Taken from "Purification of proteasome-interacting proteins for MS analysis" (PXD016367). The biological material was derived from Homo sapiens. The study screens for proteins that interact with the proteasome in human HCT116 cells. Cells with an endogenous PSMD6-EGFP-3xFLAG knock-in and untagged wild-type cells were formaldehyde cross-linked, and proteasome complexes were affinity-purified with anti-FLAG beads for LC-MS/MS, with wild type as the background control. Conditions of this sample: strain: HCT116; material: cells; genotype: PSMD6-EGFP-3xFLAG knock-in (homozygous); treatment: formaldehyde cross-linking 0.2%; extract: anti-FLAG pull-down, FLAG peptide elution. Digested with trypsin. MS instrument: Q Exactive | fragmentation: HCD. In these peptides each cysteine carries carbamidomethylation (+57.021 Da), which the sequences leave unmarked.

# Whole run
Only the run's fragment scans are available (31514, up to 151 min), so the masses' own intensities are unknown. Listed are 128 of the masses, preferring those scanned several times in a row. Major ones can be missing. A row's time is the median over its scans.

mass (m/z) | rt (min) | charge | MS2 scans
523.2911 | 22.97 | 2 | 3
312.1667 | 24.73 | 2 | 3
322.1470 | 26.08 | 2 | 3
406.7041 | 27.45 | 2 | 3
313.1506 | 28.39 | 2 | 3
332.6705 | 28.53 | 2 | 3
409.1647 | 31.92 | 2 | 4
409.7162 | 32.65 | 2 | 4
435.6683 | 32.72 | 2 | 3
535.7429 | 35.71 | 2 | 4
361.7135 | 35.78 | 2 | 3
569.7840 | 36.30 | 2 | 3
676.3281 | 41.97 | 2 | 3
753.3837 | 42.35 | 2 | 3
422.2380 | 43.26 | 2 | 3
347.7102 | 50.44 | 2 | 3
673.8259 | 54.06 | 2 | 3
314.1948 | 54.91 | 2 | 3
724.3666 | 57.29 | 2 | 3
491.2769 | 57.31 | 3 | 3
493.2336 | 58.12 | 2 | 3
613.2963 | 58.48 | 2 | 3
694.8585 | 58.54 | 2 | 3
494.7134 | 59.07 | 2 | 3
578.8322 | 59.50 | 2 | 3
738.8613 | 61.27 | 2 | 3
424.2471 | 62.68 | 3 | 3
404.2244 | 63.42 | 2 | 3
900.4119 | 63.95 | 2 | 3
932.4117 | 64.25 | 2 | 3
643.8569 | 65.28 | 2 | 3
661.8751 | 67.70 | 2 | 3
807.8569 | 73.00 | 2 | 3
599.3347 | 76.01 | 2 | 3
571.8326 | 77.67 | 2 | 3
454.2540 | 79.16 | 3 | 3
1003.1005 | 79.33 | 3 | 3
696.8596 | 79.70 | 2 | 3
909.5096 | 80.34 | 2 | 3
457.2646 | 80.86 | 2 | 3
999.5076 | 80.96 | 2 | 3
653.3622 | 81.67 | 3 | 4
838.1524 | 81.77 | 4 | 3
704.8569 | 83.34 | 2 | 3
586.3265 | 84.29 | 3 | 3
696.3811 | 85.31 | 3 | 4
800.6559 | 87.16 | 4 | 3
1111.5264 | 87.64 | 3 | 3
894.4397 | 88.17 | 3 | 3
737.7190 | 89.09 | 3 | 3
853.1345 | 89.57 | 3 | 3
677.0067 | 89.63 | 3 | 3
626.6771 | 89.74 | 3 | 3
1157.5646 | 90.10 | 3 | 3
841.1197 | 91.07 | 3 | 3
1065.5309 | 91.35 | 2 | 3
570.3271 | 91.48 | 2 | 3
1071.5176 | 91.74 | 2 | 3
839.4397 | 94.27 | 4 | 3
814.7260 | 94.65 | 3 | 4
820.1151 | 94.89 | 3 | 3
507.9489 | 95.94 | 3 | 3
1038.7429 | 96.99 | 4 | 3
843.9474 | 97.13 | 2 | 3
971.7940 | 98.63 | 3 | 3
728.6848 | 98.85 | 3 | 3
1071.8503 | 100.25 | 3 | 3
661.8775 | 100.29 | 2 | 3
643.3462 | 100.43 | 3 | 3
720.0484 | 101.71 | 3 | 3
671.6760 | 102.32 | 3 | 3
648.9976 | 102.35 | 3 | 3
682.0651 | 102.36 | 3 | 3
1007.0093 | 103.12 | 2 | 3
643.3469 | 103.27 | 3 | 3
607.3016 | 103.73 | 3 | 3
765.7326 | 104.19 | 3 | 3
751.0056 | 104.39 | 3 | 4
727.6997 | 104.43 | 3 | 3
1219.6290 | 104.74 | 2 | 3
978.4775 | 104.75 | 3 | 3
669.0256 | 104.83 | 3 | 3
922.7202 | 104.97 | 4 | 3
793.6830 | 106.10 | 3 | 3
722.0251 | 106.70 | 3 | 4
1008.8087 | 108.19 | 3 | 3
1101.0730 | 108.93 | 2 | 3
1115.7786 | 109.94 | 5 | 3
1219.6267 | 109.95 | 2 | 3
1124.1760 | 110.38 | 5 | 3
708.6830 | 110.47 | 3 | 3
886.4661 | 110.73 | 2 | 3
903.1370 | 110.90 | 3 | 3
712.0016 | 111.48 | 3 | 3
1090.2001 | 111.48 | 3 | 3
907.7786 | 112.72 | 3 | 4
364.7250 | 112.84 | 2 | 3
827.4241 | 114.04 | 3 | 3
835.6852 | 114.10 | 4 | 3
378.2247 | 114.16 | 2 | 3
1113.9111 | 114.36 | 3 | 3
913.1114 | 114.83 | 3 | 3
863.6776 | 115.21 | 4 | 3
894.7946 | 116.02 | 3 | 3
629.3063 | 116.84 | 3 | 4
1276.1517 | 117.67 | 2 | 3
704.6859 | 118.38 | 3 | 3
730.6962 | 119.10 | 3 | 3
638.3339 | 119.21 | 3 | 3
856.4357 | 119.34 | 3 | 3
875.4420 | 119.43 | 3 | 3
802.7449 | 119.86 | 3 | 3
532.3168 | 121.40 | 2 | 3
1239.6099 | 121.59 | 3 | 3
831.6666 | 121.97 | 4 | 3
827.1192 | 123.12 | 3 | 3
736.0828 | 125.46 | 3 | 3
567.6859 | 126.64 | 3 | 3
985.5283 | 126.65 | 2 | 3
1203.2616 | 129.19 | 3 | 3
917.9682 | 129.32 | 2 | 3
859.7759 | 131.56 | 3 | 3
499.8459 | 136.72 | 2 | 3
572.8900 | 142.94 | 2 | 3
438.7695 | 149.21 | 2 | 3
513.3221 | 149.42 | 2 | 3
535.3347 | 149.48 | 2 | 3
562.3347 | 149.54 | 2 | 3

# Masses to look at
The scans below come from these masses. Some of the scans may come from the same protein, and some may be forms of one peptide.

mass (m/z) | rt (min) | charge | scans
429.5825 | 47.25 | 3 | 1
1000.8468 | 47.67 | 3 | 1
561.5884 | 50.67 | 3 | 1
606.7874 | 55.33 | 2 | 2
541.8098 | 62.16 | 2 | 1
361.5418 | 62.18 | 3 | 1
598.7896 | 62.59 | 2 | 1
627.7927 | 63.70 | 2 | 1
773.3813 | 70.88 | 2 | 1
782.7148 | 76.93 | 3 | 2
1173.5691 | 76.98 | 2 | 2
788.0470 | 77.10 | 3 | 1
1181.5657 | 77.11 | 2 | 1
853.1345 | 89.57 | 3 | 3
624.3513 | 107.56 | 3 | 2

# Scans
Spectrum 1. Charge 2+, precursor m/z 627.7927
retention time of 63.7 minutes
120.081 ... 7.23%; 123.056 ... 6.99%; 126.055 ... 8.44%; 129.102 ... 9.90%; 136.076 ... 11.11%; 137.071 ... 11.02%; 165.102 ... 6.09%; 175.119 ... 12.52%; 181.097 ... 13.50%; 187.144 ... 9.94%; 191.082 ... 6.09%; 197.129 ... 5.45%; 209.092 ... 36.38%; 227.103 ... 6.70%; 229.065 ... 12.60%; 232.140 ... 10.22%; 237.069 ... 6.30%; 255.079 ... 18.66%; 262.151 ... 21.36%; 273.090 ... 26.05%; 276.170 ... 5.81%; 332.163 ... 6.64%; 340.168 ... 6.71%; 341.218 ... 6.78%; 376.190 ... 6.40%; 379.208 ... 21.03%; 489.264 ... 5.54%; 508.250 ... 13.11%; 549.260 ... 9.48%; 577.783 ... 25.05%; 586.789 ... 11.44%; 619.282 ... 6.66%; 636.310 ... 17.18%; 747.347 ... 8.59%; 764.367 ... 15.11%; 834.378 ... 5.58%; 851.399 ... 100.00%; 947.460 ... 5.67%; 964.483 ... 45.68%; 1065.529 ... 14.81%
Peak identities: y_1+ +R at 175.12 | y_2+ +G at 232.14 | y_3+ +F at 379.21 | y_4+ +E at 508.25 | y_5+ +Q at 636.31 | y_6+ +Q at 764.37 | y_7+ +S at 851.40 | y_8+ +I at 964.48 | y_9+ +T at 1065.53 | y_7-NH3+ at 834.38 | y_8-NH3+ at 947.46 | b_2-CH4SO+ at 227.10 | b_2-H2O+ at 273.09 | a_3+ at 376.19 | immonium F at 120.08
Proposed peptides:
1) [Acetyl]-M[Oxidation]TISQQEFGR (strong)

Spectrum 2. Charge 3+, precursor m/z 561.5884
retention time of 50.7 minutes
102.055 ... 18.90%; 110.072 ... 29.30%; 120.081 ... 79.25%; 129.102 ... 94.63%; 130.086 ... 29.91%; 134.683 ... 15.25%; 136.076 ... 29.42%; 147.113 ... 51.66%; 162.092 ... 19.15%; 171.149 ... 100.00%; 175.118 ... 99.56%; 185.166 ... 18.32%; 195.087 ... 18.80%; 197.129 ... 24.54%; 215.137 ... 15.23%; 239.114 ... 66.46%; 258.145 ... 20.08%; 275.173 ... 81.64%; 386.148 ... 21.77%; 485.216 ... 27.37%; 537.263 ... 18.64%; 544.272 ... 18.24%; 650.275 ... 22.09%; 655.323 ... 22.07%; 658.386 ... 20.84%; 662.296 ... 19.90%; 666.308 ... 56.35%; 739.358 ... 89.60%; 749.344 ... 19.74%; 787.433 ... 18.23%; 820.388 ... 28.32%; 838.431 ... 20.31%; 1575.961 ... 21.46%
Peak identities: y_1+ +K at 147.11 | y_2+ +Q at 275.17 | y_4+ +DF at 537.26 | y_5+ +E at 666.31 | b_2+ +TH at 239.11 | b_3+ +M[Oxidation] at 386.15 | b_4+ +V at 485.22 | b_6+ +VA at 655.32 | y_1-H2O+ at 129.10 | y_1-NH3+ at 130.09 | y_2-NH3+ at 258.15 | y_6-CH4SO+ at 749.34 | immonium E at 102.06 | immonium H at 110.07 | immonium F at 120.08
Proposed peptides:
1) THM[Oxidation]VVANTM[Oxidation]EDFQK (very strong)

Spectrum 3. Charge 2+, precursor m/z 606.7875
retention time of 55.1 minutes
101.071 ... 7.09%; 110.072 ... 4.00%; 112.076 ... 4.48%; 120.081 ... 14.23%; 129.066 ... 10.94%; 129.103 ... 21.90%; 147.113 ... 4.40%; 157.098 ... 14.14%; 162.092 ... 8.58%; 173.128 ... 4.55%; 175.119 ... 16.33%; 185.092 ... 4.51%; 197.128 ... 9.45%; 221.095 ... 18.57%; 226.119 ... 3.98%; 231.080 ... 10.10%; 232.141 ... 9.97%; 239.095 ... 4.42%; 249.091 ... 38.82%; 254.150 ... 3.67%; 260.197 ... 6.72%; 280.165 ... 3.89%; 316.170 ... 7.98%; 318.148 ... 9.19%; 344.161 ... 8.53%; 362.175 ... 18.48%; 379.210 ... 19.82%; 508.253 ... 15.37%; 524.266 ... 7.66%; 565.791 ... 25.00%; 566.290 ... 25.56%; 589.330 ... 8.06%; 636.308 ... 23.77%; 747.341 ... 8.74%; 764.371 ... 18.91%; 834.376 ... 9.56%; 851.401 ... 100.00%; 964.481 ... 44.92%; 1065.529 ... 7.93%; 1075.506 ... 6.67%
Relative to scan 1, this peptide measures about 42.01 Da lighter. Shared peaks include that scan's y_2+, y_3+, y_4+, y_5+, y_6+, y_7+, y_8+ and y_9+.
Peak identities: y_1+ +R at 175.12 | y_2+ +G at 232.14 | y_3+ +F at 379.21 | y_4+ +E at 508.25 | y_5+ +Q at 636.31 | y_6+ +Q at 764.37 | y_7+ +S at 851.40 | y_8+ +I at 964.48 | y_9+ +T at 1065.53 | b_2+ +M[Oxidation]T at 249.09 | b_3+ +I at 362.18 | b_7+ at 834.38 | y_6-NH3+ at 747.34 | y_9-H2O++ at 524.27 | b_2-CH4SO+ at 185.09 | b_2-H2O+ at 231.08 | b_3-H2O+ at 344.16 | a_2+ at 221.10 | immonium Q at 101.07 | immonium F at 120.08
Proposed peptides:
1) M[Oxidation]TISQQEFGR (very strong)

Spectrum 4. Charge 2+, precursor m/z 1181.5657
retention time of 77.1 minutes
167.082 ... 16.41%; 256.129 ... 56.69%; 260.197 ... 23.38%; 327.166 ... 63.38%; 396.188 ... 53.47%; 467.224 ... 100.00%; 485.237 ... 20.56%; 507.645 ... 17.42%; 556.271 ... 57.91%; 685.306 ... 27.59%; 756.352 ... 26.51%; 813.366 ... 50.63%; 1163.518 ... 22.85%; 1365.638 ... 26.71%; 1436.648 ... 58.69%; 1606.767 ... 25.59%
Peak identities: y_2+ +LK at 260.20 | y_13+ at 1365.64 | y_16+ +GIA at 1606.77 | b_3+ +[Acetyl]-AAA at 256.13 | b_4+ +A at 327.17 | b_6+ +SA at 485.24 | b_7+ +A at 556.27 | b_8+ +E at 685.31 | b_9+ +A at 756.35 | b_10+ +G at 813.37 | b_2-H2O+ at 167.08 | b_5-H2O+ at 396.19 | b_6-H2O+ at 467.22
Proposed peptides:
1) [Acetyl]-AAAASAAEAGIATTGTEDSDDALLK (weak)

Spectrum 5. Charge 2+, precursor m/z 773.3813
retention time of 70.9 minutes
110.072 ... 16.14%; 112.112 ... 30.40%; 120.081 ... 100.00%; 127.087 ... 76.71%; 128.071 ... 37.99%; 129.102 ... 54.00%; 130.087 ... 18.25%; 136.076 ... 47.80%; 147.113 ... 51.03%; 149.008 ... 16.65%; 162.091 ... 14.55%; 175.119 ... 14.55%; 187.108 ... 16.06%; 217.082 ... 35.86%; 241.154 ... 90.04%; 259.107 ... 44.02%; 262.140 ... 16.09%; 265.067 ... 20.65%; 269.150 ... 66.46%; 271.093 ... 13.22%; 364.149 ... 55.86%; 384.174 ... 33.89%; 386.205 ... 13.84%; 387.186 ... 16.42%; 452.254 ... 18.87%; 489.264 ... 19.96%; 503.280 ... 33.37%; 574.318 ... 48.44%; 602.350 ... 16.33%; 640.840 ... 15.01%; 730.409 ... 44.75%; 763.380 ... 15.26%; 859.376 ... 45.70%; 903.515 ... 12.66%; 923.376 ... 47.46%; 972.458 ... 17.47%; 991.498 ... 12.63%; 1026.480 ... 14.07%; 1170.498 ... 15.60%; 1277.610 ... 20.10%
Peak identities: y_1+ +K at 147.11 | y_4+ +VQE at 503.28 | y_5+ +A at 574.32 | y_7+ +GV at 730.41 | y_12+ at 1277.61 | b_2+ +[Delta:H(2)C(2)]-IE at 269.15 | b_3+ +D at 384.17 | y_1-H2O+ at 129.10 | y_1-NH3+ at 130.09 | y_3-H2O+ at 386.21 | y_3-NH3+ at 387.19 | a_1+ at 112.11 | a_2+ at 241.15 | immonium F at 120.08
Proposed peptides:
1) [Delta:H(2)C(2)]-IEDGNNFGVAVQEK (weak)

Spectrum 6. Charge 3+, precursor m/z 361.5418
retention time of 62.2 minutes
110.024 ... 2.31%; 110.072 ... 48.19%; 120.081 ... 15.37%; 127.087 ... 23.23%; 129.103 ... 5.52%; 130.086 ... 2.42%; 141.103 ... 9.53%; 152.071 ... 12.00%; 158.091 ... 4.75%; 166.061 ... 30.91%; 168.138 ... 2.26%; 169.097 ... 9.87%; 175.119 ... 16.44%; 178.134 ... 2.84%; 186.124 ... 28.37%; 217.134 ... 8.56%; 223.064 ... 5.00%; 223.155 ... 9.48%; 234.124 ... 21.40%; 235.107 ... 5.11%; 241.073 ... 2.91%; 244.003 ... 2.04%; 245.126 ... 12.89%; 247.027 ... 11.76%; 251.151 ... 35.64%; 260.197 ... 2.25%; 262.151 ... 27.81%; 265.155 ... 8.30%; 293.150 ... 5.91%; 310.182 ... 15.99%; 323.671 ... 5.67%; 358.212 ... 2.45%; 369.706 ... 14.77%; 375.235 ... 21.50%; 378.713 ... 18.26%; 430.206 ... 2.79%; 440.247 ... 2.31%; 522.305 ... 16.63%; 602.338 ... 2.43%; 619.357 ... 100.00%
Peak identities: y_1+ +R at 175.12 | y_2+ +S at 262.15 | y_3+ +L at 375.24 | y_4+ +F at 522.31 | y_5+ +P at 619.36 | y_5++ at 310.18 | y_6++ +H at 378.71 | y_1-NH3+ at 158.09 | y_2-NH3+ at 245.13 | y_3-NH3+ at 358.21 | y_6-H2O++ at 369.71 | a_2+ at 186.12 | internal IH-CO at 223.16 | internal IH at 251.15 | immonium H at 110.07 | immonium F at 120.08
Proposed peptides:
1) NVIHPFLSR (very strong)

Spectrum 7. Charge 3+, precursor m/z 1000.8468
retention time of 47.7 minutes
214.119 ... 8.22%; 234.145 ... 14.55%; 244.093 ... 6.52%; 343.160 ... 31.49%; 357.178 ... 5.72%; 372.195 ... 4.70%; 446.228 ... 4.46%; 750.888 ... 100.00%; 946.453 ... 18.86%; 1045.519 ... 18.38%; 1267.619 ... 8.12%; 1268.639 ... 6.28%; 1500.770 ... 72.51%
Peak identities: b_14+ at 1500.77 | b_14++ at 750.89 | internal NV at 214.12 | internal DLQ at 357.18
Proposed peptides:
1) WTGQNVSVIQKTSAQPFDLQIYHPSR (weak)
2) GGEVITASFDGETHSIQLPPVNSASFALR (very weak)

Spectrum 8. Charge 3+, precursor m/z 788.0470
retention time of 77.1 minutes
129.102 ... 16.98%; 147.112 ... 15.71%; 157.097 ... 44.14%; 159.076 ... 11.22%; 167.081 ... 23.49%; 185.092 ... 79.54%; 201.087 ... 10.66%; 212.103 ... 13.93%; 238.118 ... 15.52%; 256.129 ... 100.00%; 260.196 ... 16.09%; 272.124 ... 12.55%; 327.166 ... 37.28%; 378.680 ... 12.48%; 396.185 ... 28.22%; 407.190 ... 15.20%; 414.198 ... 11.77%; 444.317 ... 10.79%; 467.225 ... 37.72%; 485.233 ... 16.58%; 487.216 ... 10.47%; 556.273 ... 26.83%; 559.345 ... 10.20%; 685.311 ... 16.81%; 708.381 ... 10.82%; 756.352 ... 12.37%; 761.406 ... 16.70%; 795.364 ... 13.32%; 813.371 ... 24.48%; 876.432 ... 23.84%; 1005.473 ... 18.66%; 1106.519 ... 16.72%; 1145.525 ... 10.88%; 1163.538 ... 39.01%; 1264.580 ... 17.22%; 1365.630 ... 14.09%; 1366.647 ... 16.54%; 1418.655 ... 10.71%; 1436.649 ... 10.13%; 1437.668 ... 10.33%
Peak identities: y_1+ +K at 147.11 | y_2+ +L at 260.20 | y_4+ +AL at 444.32 | y_5+ +D at 559.35 | y_7+ +SD at 761.41 | y_8+ +D at 876.43 | y_9+ +E at 1005.47 | y_10+ +T at 1106.52 | y_11+ +G at 1163.54 | y_12+ +T at 1264.58 | y_13+ +T at 1365.63 | b_2+ +[Acetyl]-AA at 185.09 | b_3+ +A at 256.13 | b_4+ +A at 327.17 | b_5+ +S at 414.20 | b_6+ +A at 485.23 | b_7+ +A at 556.27 | b_8+ +E at 685.31 | b_9+ +A at 756.35 | b_10+ +G at 813.37 | y_1-H2O+ at 129.10 | y_11-H2O+ at 1145.53 | y_14-H2O+ at 1418.66 | b_2-H2O+ at 167.08 | b_3-H2O+ at 238.12 | b_5-H2O+ at 396.19 | b_6-H2O+ at 467.23 | b_10-H2O+ at 795.36 | a_2+ at 157.10 | internal AS at 159.08 | internal AE at 201.09 | internal AAE at 272.12
Proposed peptides:
1) [Acetyl]-AAAASAAEAGIATTGTEDSDDALLK (strong)

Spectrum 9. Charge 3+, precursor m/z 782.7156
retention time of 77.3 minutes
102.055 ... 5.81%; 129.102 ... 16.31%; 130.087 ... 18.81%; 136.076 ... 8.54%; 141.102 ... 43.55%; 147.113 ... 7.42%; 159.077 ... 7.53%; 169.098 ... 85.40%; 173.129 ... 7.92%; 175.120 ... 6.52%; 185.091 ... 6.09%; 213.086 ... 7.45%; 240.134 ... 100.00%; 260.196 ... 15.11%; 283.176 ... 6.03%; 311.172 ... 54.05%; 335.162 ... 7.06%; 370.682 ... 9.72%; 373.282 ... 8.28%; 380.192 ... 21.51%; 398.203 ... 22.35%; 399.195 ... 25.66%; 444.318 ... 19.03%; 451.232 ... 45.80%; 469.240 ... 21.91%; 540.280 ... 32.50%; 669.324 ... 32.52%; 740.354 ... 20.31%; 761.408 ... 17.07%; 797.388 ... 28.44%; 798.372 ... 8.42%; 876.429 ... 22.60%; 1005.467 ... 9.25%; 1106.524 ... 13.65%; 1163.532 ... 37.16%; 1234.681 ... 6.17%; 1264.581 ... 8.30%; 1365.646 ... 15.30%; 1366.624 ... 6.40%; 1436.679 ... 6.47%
Relative to scan 8, the neutral mass is about 15.99 Da lighter. Shared peaks include scan 8's y_4+, y_7+, y_8+, y_9+, y_10+, y_11+, y_12+ and y_13+. Moved by the same mass: that scan's b_2+ to 169.10, b_3+ to 240.13, b_4+ to 311.17, b_5+ to 398.20, b_6+ to 469.24.
Peak identities: y_1+ +K at 147.11 | y_2+ +L at 260.20 | y_3+ +L at 373.28 | y_4+ +A at 444.32 | y_7+ +SDD at 761.41 | y_8+ +D at 876.43 | y_9+ +E at 1005.47 | y_10+ +T at 1106.52 | y_11+ +G at 1163.53 | y_12+ +T at 1264.58 | y_13+ +T at 1365.65 | y_14+ +A at 1436.68 | b_2+ +[Delta:H(2)C(2)]-AA at 169.10 | b_3+ +A at 240.13 | b_4+ +A at 311.17 | b_5+ +S at 398.20 | b_6+ +A at 469.24 | b_7+ +A at 540.28 | b_8+ +E at 669.32 | b_9+ +A at 740.35 | b_10+ +G at 797.39 | y_1-H2O+ at 129.10 | y_1-NH3+ at 130.09 | b_5-H2O+ at 380.19 | b_6-H2O+ at 451.23 | a_2+ at 141.10 | a_4+ at 283.18 | internal AS at 159.08 | immonium E at 102.06
Proposed peptides:
1) [Delta:H(2)C(2)]-AAAASAAEAGIATTGTEDSDDALLK (strong)

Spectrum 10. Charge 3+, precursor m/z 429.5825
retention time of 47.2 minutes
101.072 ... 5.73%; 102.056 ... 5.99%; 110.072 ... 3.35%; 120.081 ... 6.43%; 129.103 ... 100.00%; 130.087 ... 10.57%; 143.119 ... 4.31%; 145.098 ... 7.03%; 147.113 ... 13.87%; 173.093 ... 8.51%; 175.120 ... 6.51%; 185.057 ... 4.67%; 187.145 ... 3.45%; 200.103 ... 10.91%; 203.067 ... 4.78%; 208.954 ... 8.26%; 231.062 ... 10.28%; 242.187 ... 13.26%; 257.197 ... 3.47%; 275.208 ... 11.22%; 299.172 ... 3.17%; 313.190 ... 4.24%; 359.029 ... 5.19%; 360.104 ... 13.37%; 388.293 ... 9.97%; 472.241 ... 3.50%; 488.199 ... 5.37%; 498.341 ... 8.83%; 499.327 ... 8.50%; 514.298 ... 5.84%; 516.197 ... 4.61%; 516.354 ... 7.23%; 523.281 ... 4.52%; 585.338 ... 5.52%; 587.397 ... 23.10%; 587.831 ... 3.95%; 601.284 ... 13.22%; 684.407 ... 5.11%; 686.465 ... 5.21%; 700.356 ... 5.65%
Peak identities: y_1+ +K at 147.11 | y_2+ +K at 275.21 | y_3+ +L at 388.29 | y_4+ +Q at 516.35 | y_9++ at 523.28 | b_2+ +LK at 242.19 | b_4+ +DD at 472.24 | b_5+ +E at 601.28 | b_6+ +V at 700.36 | y_1-H2O+ at 129.10 | y_1-NH3+ at 130.09 | y_2-H2O+ at 257.20 | y_4-H2O+ at 498.34 | y_4-NH3+ at 499.33 | internal VAQ at 299.17 | internal AQL at 313.19 | internal DDE at 360.10 | internal KDDE at 488.20 | immonium Q at 101.07 | immonium E at 102.06
Proposed peptides:
1) LKDDEVAQLKK (very strong)

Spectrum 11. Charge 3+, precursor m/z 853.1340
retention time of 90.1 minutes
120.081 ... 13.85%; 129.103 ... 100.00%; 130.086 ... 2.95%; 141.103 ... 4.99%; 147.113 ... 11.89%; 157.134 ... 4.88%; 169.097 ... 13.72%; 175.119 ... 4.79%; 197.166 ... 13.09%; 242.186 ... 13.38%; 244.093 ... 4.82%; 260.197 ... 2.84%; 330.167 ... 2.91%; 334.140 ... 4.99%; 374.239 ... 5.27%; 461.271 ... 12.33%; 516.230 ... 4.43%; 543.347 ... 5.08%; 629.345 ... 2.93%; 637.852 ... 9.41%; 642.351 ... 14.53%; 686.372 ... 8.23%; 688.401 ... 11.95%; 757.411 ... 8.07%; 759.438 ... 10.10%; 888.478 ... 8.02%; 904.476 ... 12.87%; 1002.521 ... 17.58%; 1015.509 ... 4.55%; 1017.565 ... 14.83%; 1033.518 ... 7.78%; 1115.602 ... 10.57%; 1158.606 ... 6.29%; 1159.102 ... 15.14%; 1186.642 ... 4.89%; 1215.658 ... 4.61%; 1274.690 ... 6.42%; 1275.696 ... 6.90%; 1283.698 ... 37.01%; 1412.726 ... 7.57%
Peak identities: y_1+ +K at 147.11 | y_2+ +L at 260.20 | y_3+ +N at 374.24 | y_4+ +S at 461.27 | y_6+ +NL at 688.40 | y_7+ +A at 759.44 | y_8+ +E at 888.48 | y_9+ +N at 1002.52 | y_10+ +L at 1115.60 | y_11+ +A at 1186.64 | y_12+ +P at 1283.70 | y_12++ at 642.35 | y_13+ +E at 1412.73 | y_21++ at 1158.61 | b_2+ +KI at 242.19 | b_6+ at 686.37 | b_7+ +A at 757.41 | b_8+ +F at 904.48 | b_9+ +L at 1017.57 | b_11+ +KE at 1274.69 | b_11++ at 637.85 | y_1-H2O+ at 129.10 | y_1-NH3+ at 130.09 | b_11-NH3++ at 629.35 | internal PA-CO at 141.10 | internal PA at 169.10 | internal NE at 244.09 | internal ISE at 330.17 | internal DAF at 334.14 | immonium F at 120.08 | y_21++ isotope at 1159.10 | b_11+ isotope at 1275.70
Proposed peptides:
1) KISELDAFLKEPALNEANLSNLK (very strong)

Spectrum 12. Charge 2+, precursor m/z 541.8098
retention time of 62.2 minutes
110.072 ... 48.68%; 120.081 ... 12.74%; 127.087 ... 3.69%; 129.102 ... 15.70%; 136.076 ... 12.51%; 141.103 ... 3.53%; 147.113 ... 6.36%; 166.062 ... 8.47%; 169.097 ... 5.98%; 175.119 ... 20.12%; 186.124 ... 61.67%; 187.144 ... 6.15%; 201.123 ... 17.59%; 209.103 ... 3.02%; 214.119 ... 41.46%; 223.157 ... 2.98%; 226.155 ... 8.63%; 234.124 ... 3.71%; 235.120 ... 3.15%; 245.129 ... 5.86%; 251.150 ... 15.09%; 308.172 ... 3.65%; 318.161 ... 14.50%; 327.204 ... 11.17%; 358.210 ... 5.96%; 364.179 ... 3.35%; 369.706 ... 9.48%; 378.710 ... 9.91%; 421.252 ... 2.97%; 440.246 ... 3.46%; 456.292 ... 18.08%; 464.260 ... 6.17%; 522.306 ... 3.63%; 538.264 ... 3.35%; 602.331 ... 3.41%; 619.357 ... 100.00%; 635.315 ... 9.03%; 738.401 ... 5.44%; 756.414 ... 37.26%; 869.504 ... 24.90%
The same neutral mass as scan 6, in a different charge state and at about the same time. Shared peaks include that scan's y_1+, y_4+, y_5+ and y_6++.
Peak identities: y_1+ +R at 175.12 | y_4+ +FLS at 522.31 | y_5+ +P at 619.36 | y_6+ +H at 756.41 | y_6++ at 378.71 | y_7+ +I at 869.50 | b_2+ +NV at 214.12 | b_3+ +I at 327.20 | b_4+ +H at 464.26 | y_2-NH3+ at 245.13 | y_3-NH3+ at 358.21 | y_5-NH3+ at 602.33 | y_6-H2O+ at 738.40 | y_6-H2O++ at 369.71 | a_2+ at 186.12 | internal LS at 201.12 | internal IH-CO at 223.16 | internal HP at 235.12 | internal IH at 251.15 | immonium H at 110.07 | immonium F at 120.08
Proposed peptides:
1) NVIHPFLSR (very strong)

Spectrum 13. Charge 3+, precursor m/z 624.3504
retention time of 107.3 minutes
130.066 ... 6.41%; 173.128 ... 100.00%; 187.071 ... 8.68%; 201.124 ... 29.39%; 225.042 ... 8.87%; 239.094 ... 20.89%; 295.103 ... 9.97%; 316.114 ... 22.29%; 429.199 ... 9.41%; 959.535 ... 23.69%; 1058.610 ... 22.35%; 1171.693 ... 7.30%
Peak identities: y_8+ at 959.54 | y_9+ +V at 1058.61 | y_10+ +L at 1171.69 | b_2+ +SL at 201.12 | a_2+ at 173.13 | internal AD at 187.07 | internal ADE at 316.11 | internal LADE at 429.20
Proposed peptides:
1) SLADELALVDVLEDKLK (strong)

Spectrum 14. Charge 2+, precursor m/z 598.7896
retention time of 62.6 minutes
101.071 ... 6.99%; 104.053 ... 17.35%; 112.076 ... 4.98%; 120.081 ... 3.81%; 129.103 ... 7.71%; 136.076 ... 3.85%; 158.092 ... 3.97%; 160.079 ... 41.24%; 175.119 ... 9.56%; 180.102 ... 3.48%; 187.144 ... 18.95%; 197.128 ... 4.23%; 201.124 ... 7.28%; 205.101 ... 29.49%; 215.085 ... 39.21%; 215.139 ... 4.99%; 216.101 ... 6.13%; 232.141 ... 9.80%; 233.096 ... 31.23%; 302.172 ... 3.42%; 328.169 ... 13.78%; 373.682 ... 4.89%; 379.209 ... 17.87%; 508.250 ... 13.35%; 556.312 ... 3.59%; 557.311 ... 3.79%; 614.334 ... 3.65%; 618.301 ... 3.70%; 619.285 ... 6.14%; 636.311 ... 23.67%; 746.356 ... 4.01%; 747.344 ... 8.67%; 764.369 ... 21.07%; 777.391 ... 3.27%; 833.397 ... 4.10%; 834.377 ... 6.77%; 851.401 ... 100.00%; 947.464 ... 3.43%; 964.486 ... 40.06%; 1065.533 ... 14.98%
Compared with scan 3, this peptide measures about 16.00 Da lighter. The peaks in common include scan 3's y_2+, y_3+, y_4+, y_5+, y_6+, y_7+, y_8+ and y_9+. Shifted by that mass: that scan's b_2+ to 233.10.
Peak identities: y_1+ +R at 175.12 | y_2+ +G at 232.14 | y_3+ +F at 379.21 | y_4+ +E at 508.25 | y_5+ +Q at 636.31 | y_6+ +Q at 764.37 | y_7+ +S at 851.40 | y_8+ +I at 964.49 | y_9+ +T at 1065.53 | b_2+ +MT at 233.10 | y_1-NH3+ at 158.09 | y_5-H2O+ at 618.30 | y_5-NH3+ at 619.29 | y_6-H2O+ at 746.36 | y_6-NH3+ at 747.34 | y_6-H2O++ at 373.68 | y_7-H2O+ at 833.40 | y_7-NH3+ at 834.38 | y_8-NH3+ at 947.46 | b_2-H2O+ at 215.09 | b_3-H2O+ at 328.17 | a_2+ at 205.10 | internal TI-CO at 187.14 | internal TI-H2O at 197.13 | internal IS at 201.12 | internal TI at 215.14 | internal TIS at 302.17 | immonium Q at 101.07 | immonium M at 104.05 | immonium F at 120.08
Proposed peptides:
1) MTISQQEFGR (very strong)

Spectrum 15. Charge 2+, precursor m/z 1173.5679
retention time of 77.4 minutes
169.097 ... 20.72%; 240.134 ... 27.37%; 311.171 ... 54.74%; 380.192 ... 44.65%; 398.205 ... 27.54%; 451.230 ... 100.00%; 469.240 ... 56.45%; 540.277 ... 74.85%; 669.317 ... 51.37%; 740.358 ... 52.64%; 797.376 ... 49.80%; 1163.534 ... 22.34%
Peak identities: y_11+ at 1163.53 | b_2+ +[Delta:H(2)C(2)]-AA at 169.10 | b_3+ +A at 240.13 | b_4+ +A at 311.17 | b_5+ +S at 398.21 | b_6+ +A at 469.24 | b_7+ +A at 540.28 | b_8+ +E at 669.32 | b_9+ +A at 740.36 | b_10+ +G at 797.38 | b_5-H2O+ at 380.19 | b_6-H2O+ at 451.23
Proposed peptides:
1) [Delta:H(2)C(2)]-AAAASAAEAGIATTGTEDSDDALLK (weak)

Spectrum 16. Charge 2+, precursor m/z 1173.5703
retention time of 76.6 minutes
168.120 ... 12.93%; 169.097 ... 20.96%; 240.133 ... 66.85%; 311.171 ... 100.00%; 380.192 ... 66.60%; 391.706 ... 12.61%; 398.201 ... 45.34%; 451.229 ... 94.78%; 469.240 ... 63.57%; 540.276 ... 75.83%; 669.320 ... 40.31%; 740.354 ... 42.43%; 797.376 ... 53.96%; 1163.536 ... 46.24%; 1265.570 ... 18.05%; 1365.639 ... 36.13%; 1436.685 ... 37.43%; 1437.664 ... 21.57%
The same neutral mass as scan 9, in a different charge state. Shared peaks include scan 9's b_6+, b_7+, b_8+, b_9+, b_10+, y_11+, y_13+ and y_14+.
Peak identities: y_11+ at 1163.54 | y_13+ +TT at 1365.64 | y_14+ +A at 1436.69 | b_2+ +[Delta:H(2)C(2)]-AA at 169.10 | b_3+ +A at 240.13 | b_4+ +A at 311.17 | b_5+ +S at 398.20 | b_6+ +A at 469.24 | b_7+ +A at 540.28 | b_8+ +E at 669.32 | b_9+ +A at 740.35 | b_10+ +G at 797.38 | b_5-H2O+ at 380.19 | b_6-H2O+ at 451.23
Proposed peptides:
1) [Delta:H(2)C(2)]-AAAASAAEAGIATTGTEDSDDALLK (strong)

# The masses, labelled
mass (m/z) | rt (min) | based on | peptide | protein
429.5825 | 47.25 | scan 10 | LKDDEVAQLKK | LDHB
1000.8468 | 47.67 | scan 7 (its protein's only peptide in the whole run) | WTGQNVSVIQKTSAQPFDLQIYHPSR (only a guess) | LRP1B, if the peptide is right (rests on one peptide)
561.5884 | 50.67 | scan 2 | THM[Oxidation]VVANTM[Oxidation]EDFQK | EPRS1
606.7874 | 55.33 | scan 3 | M[Oxidation]TISQQEFGR | PSMD4
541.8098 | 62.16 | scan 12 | NVIHPFLSR | VARS1
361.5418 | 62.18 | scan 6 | NVIHPFLSR | VARS1
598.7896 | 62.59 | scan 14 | MTISQQEFGR | PSMD4
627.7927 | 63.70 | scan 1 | [Acetyl]-M[Oxidation]TISQQEFGR | PSMD4
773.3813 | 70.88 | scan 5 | [Delta:H(2)C(2)]-IEDGNNFGVAVQEK (only a guess) | PSME1, if the peptide is right
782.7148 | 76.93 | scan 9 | [Delta:H(2)C(2)]-AAAASAAEAGIATTGTEDSDDALLK | PSMD4 (or a close relative)
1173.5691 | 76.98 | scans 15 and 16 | [Delta:H(2)C(2)]-AAAASAAEAGIATTGTEDSDDALLK | PSMD4 (or a close relative)
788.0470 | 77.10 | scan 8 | [Acetyl]-AAAASAAEAGIATTGTEDSDDALLK | PSMD4 (or a close relative)
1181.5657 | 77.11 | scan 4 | [Acetyl]-AAAASAAEAGIATTGTEDSDDALLK (only a guess) | PSMD4 (or a close relative), if the peptide is right
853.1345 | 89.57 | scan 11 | KISELDAFLKEPALNEANLSNLK | PSME1
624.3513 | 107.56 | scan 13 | SLADELALVDVLEDKLK | LDHB

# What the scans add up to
- Scans 1, 3, 8, 9, 14 and 16: 2 peptides of 26S proteasome non-ATPase regulatory subunit 4 (PSMD4, P55036). These scans cover residues 238-272 of its 377 residues. 1 of the peptides could also come from a close relative. Scans 4 and 15 may belong here too.
- Scans 10 and 13: 2 peptides of L-lactate dehydrogenase B chain (LDHB, P07195). These scans cover residues 44-60 and 309-319 of its 334 residues.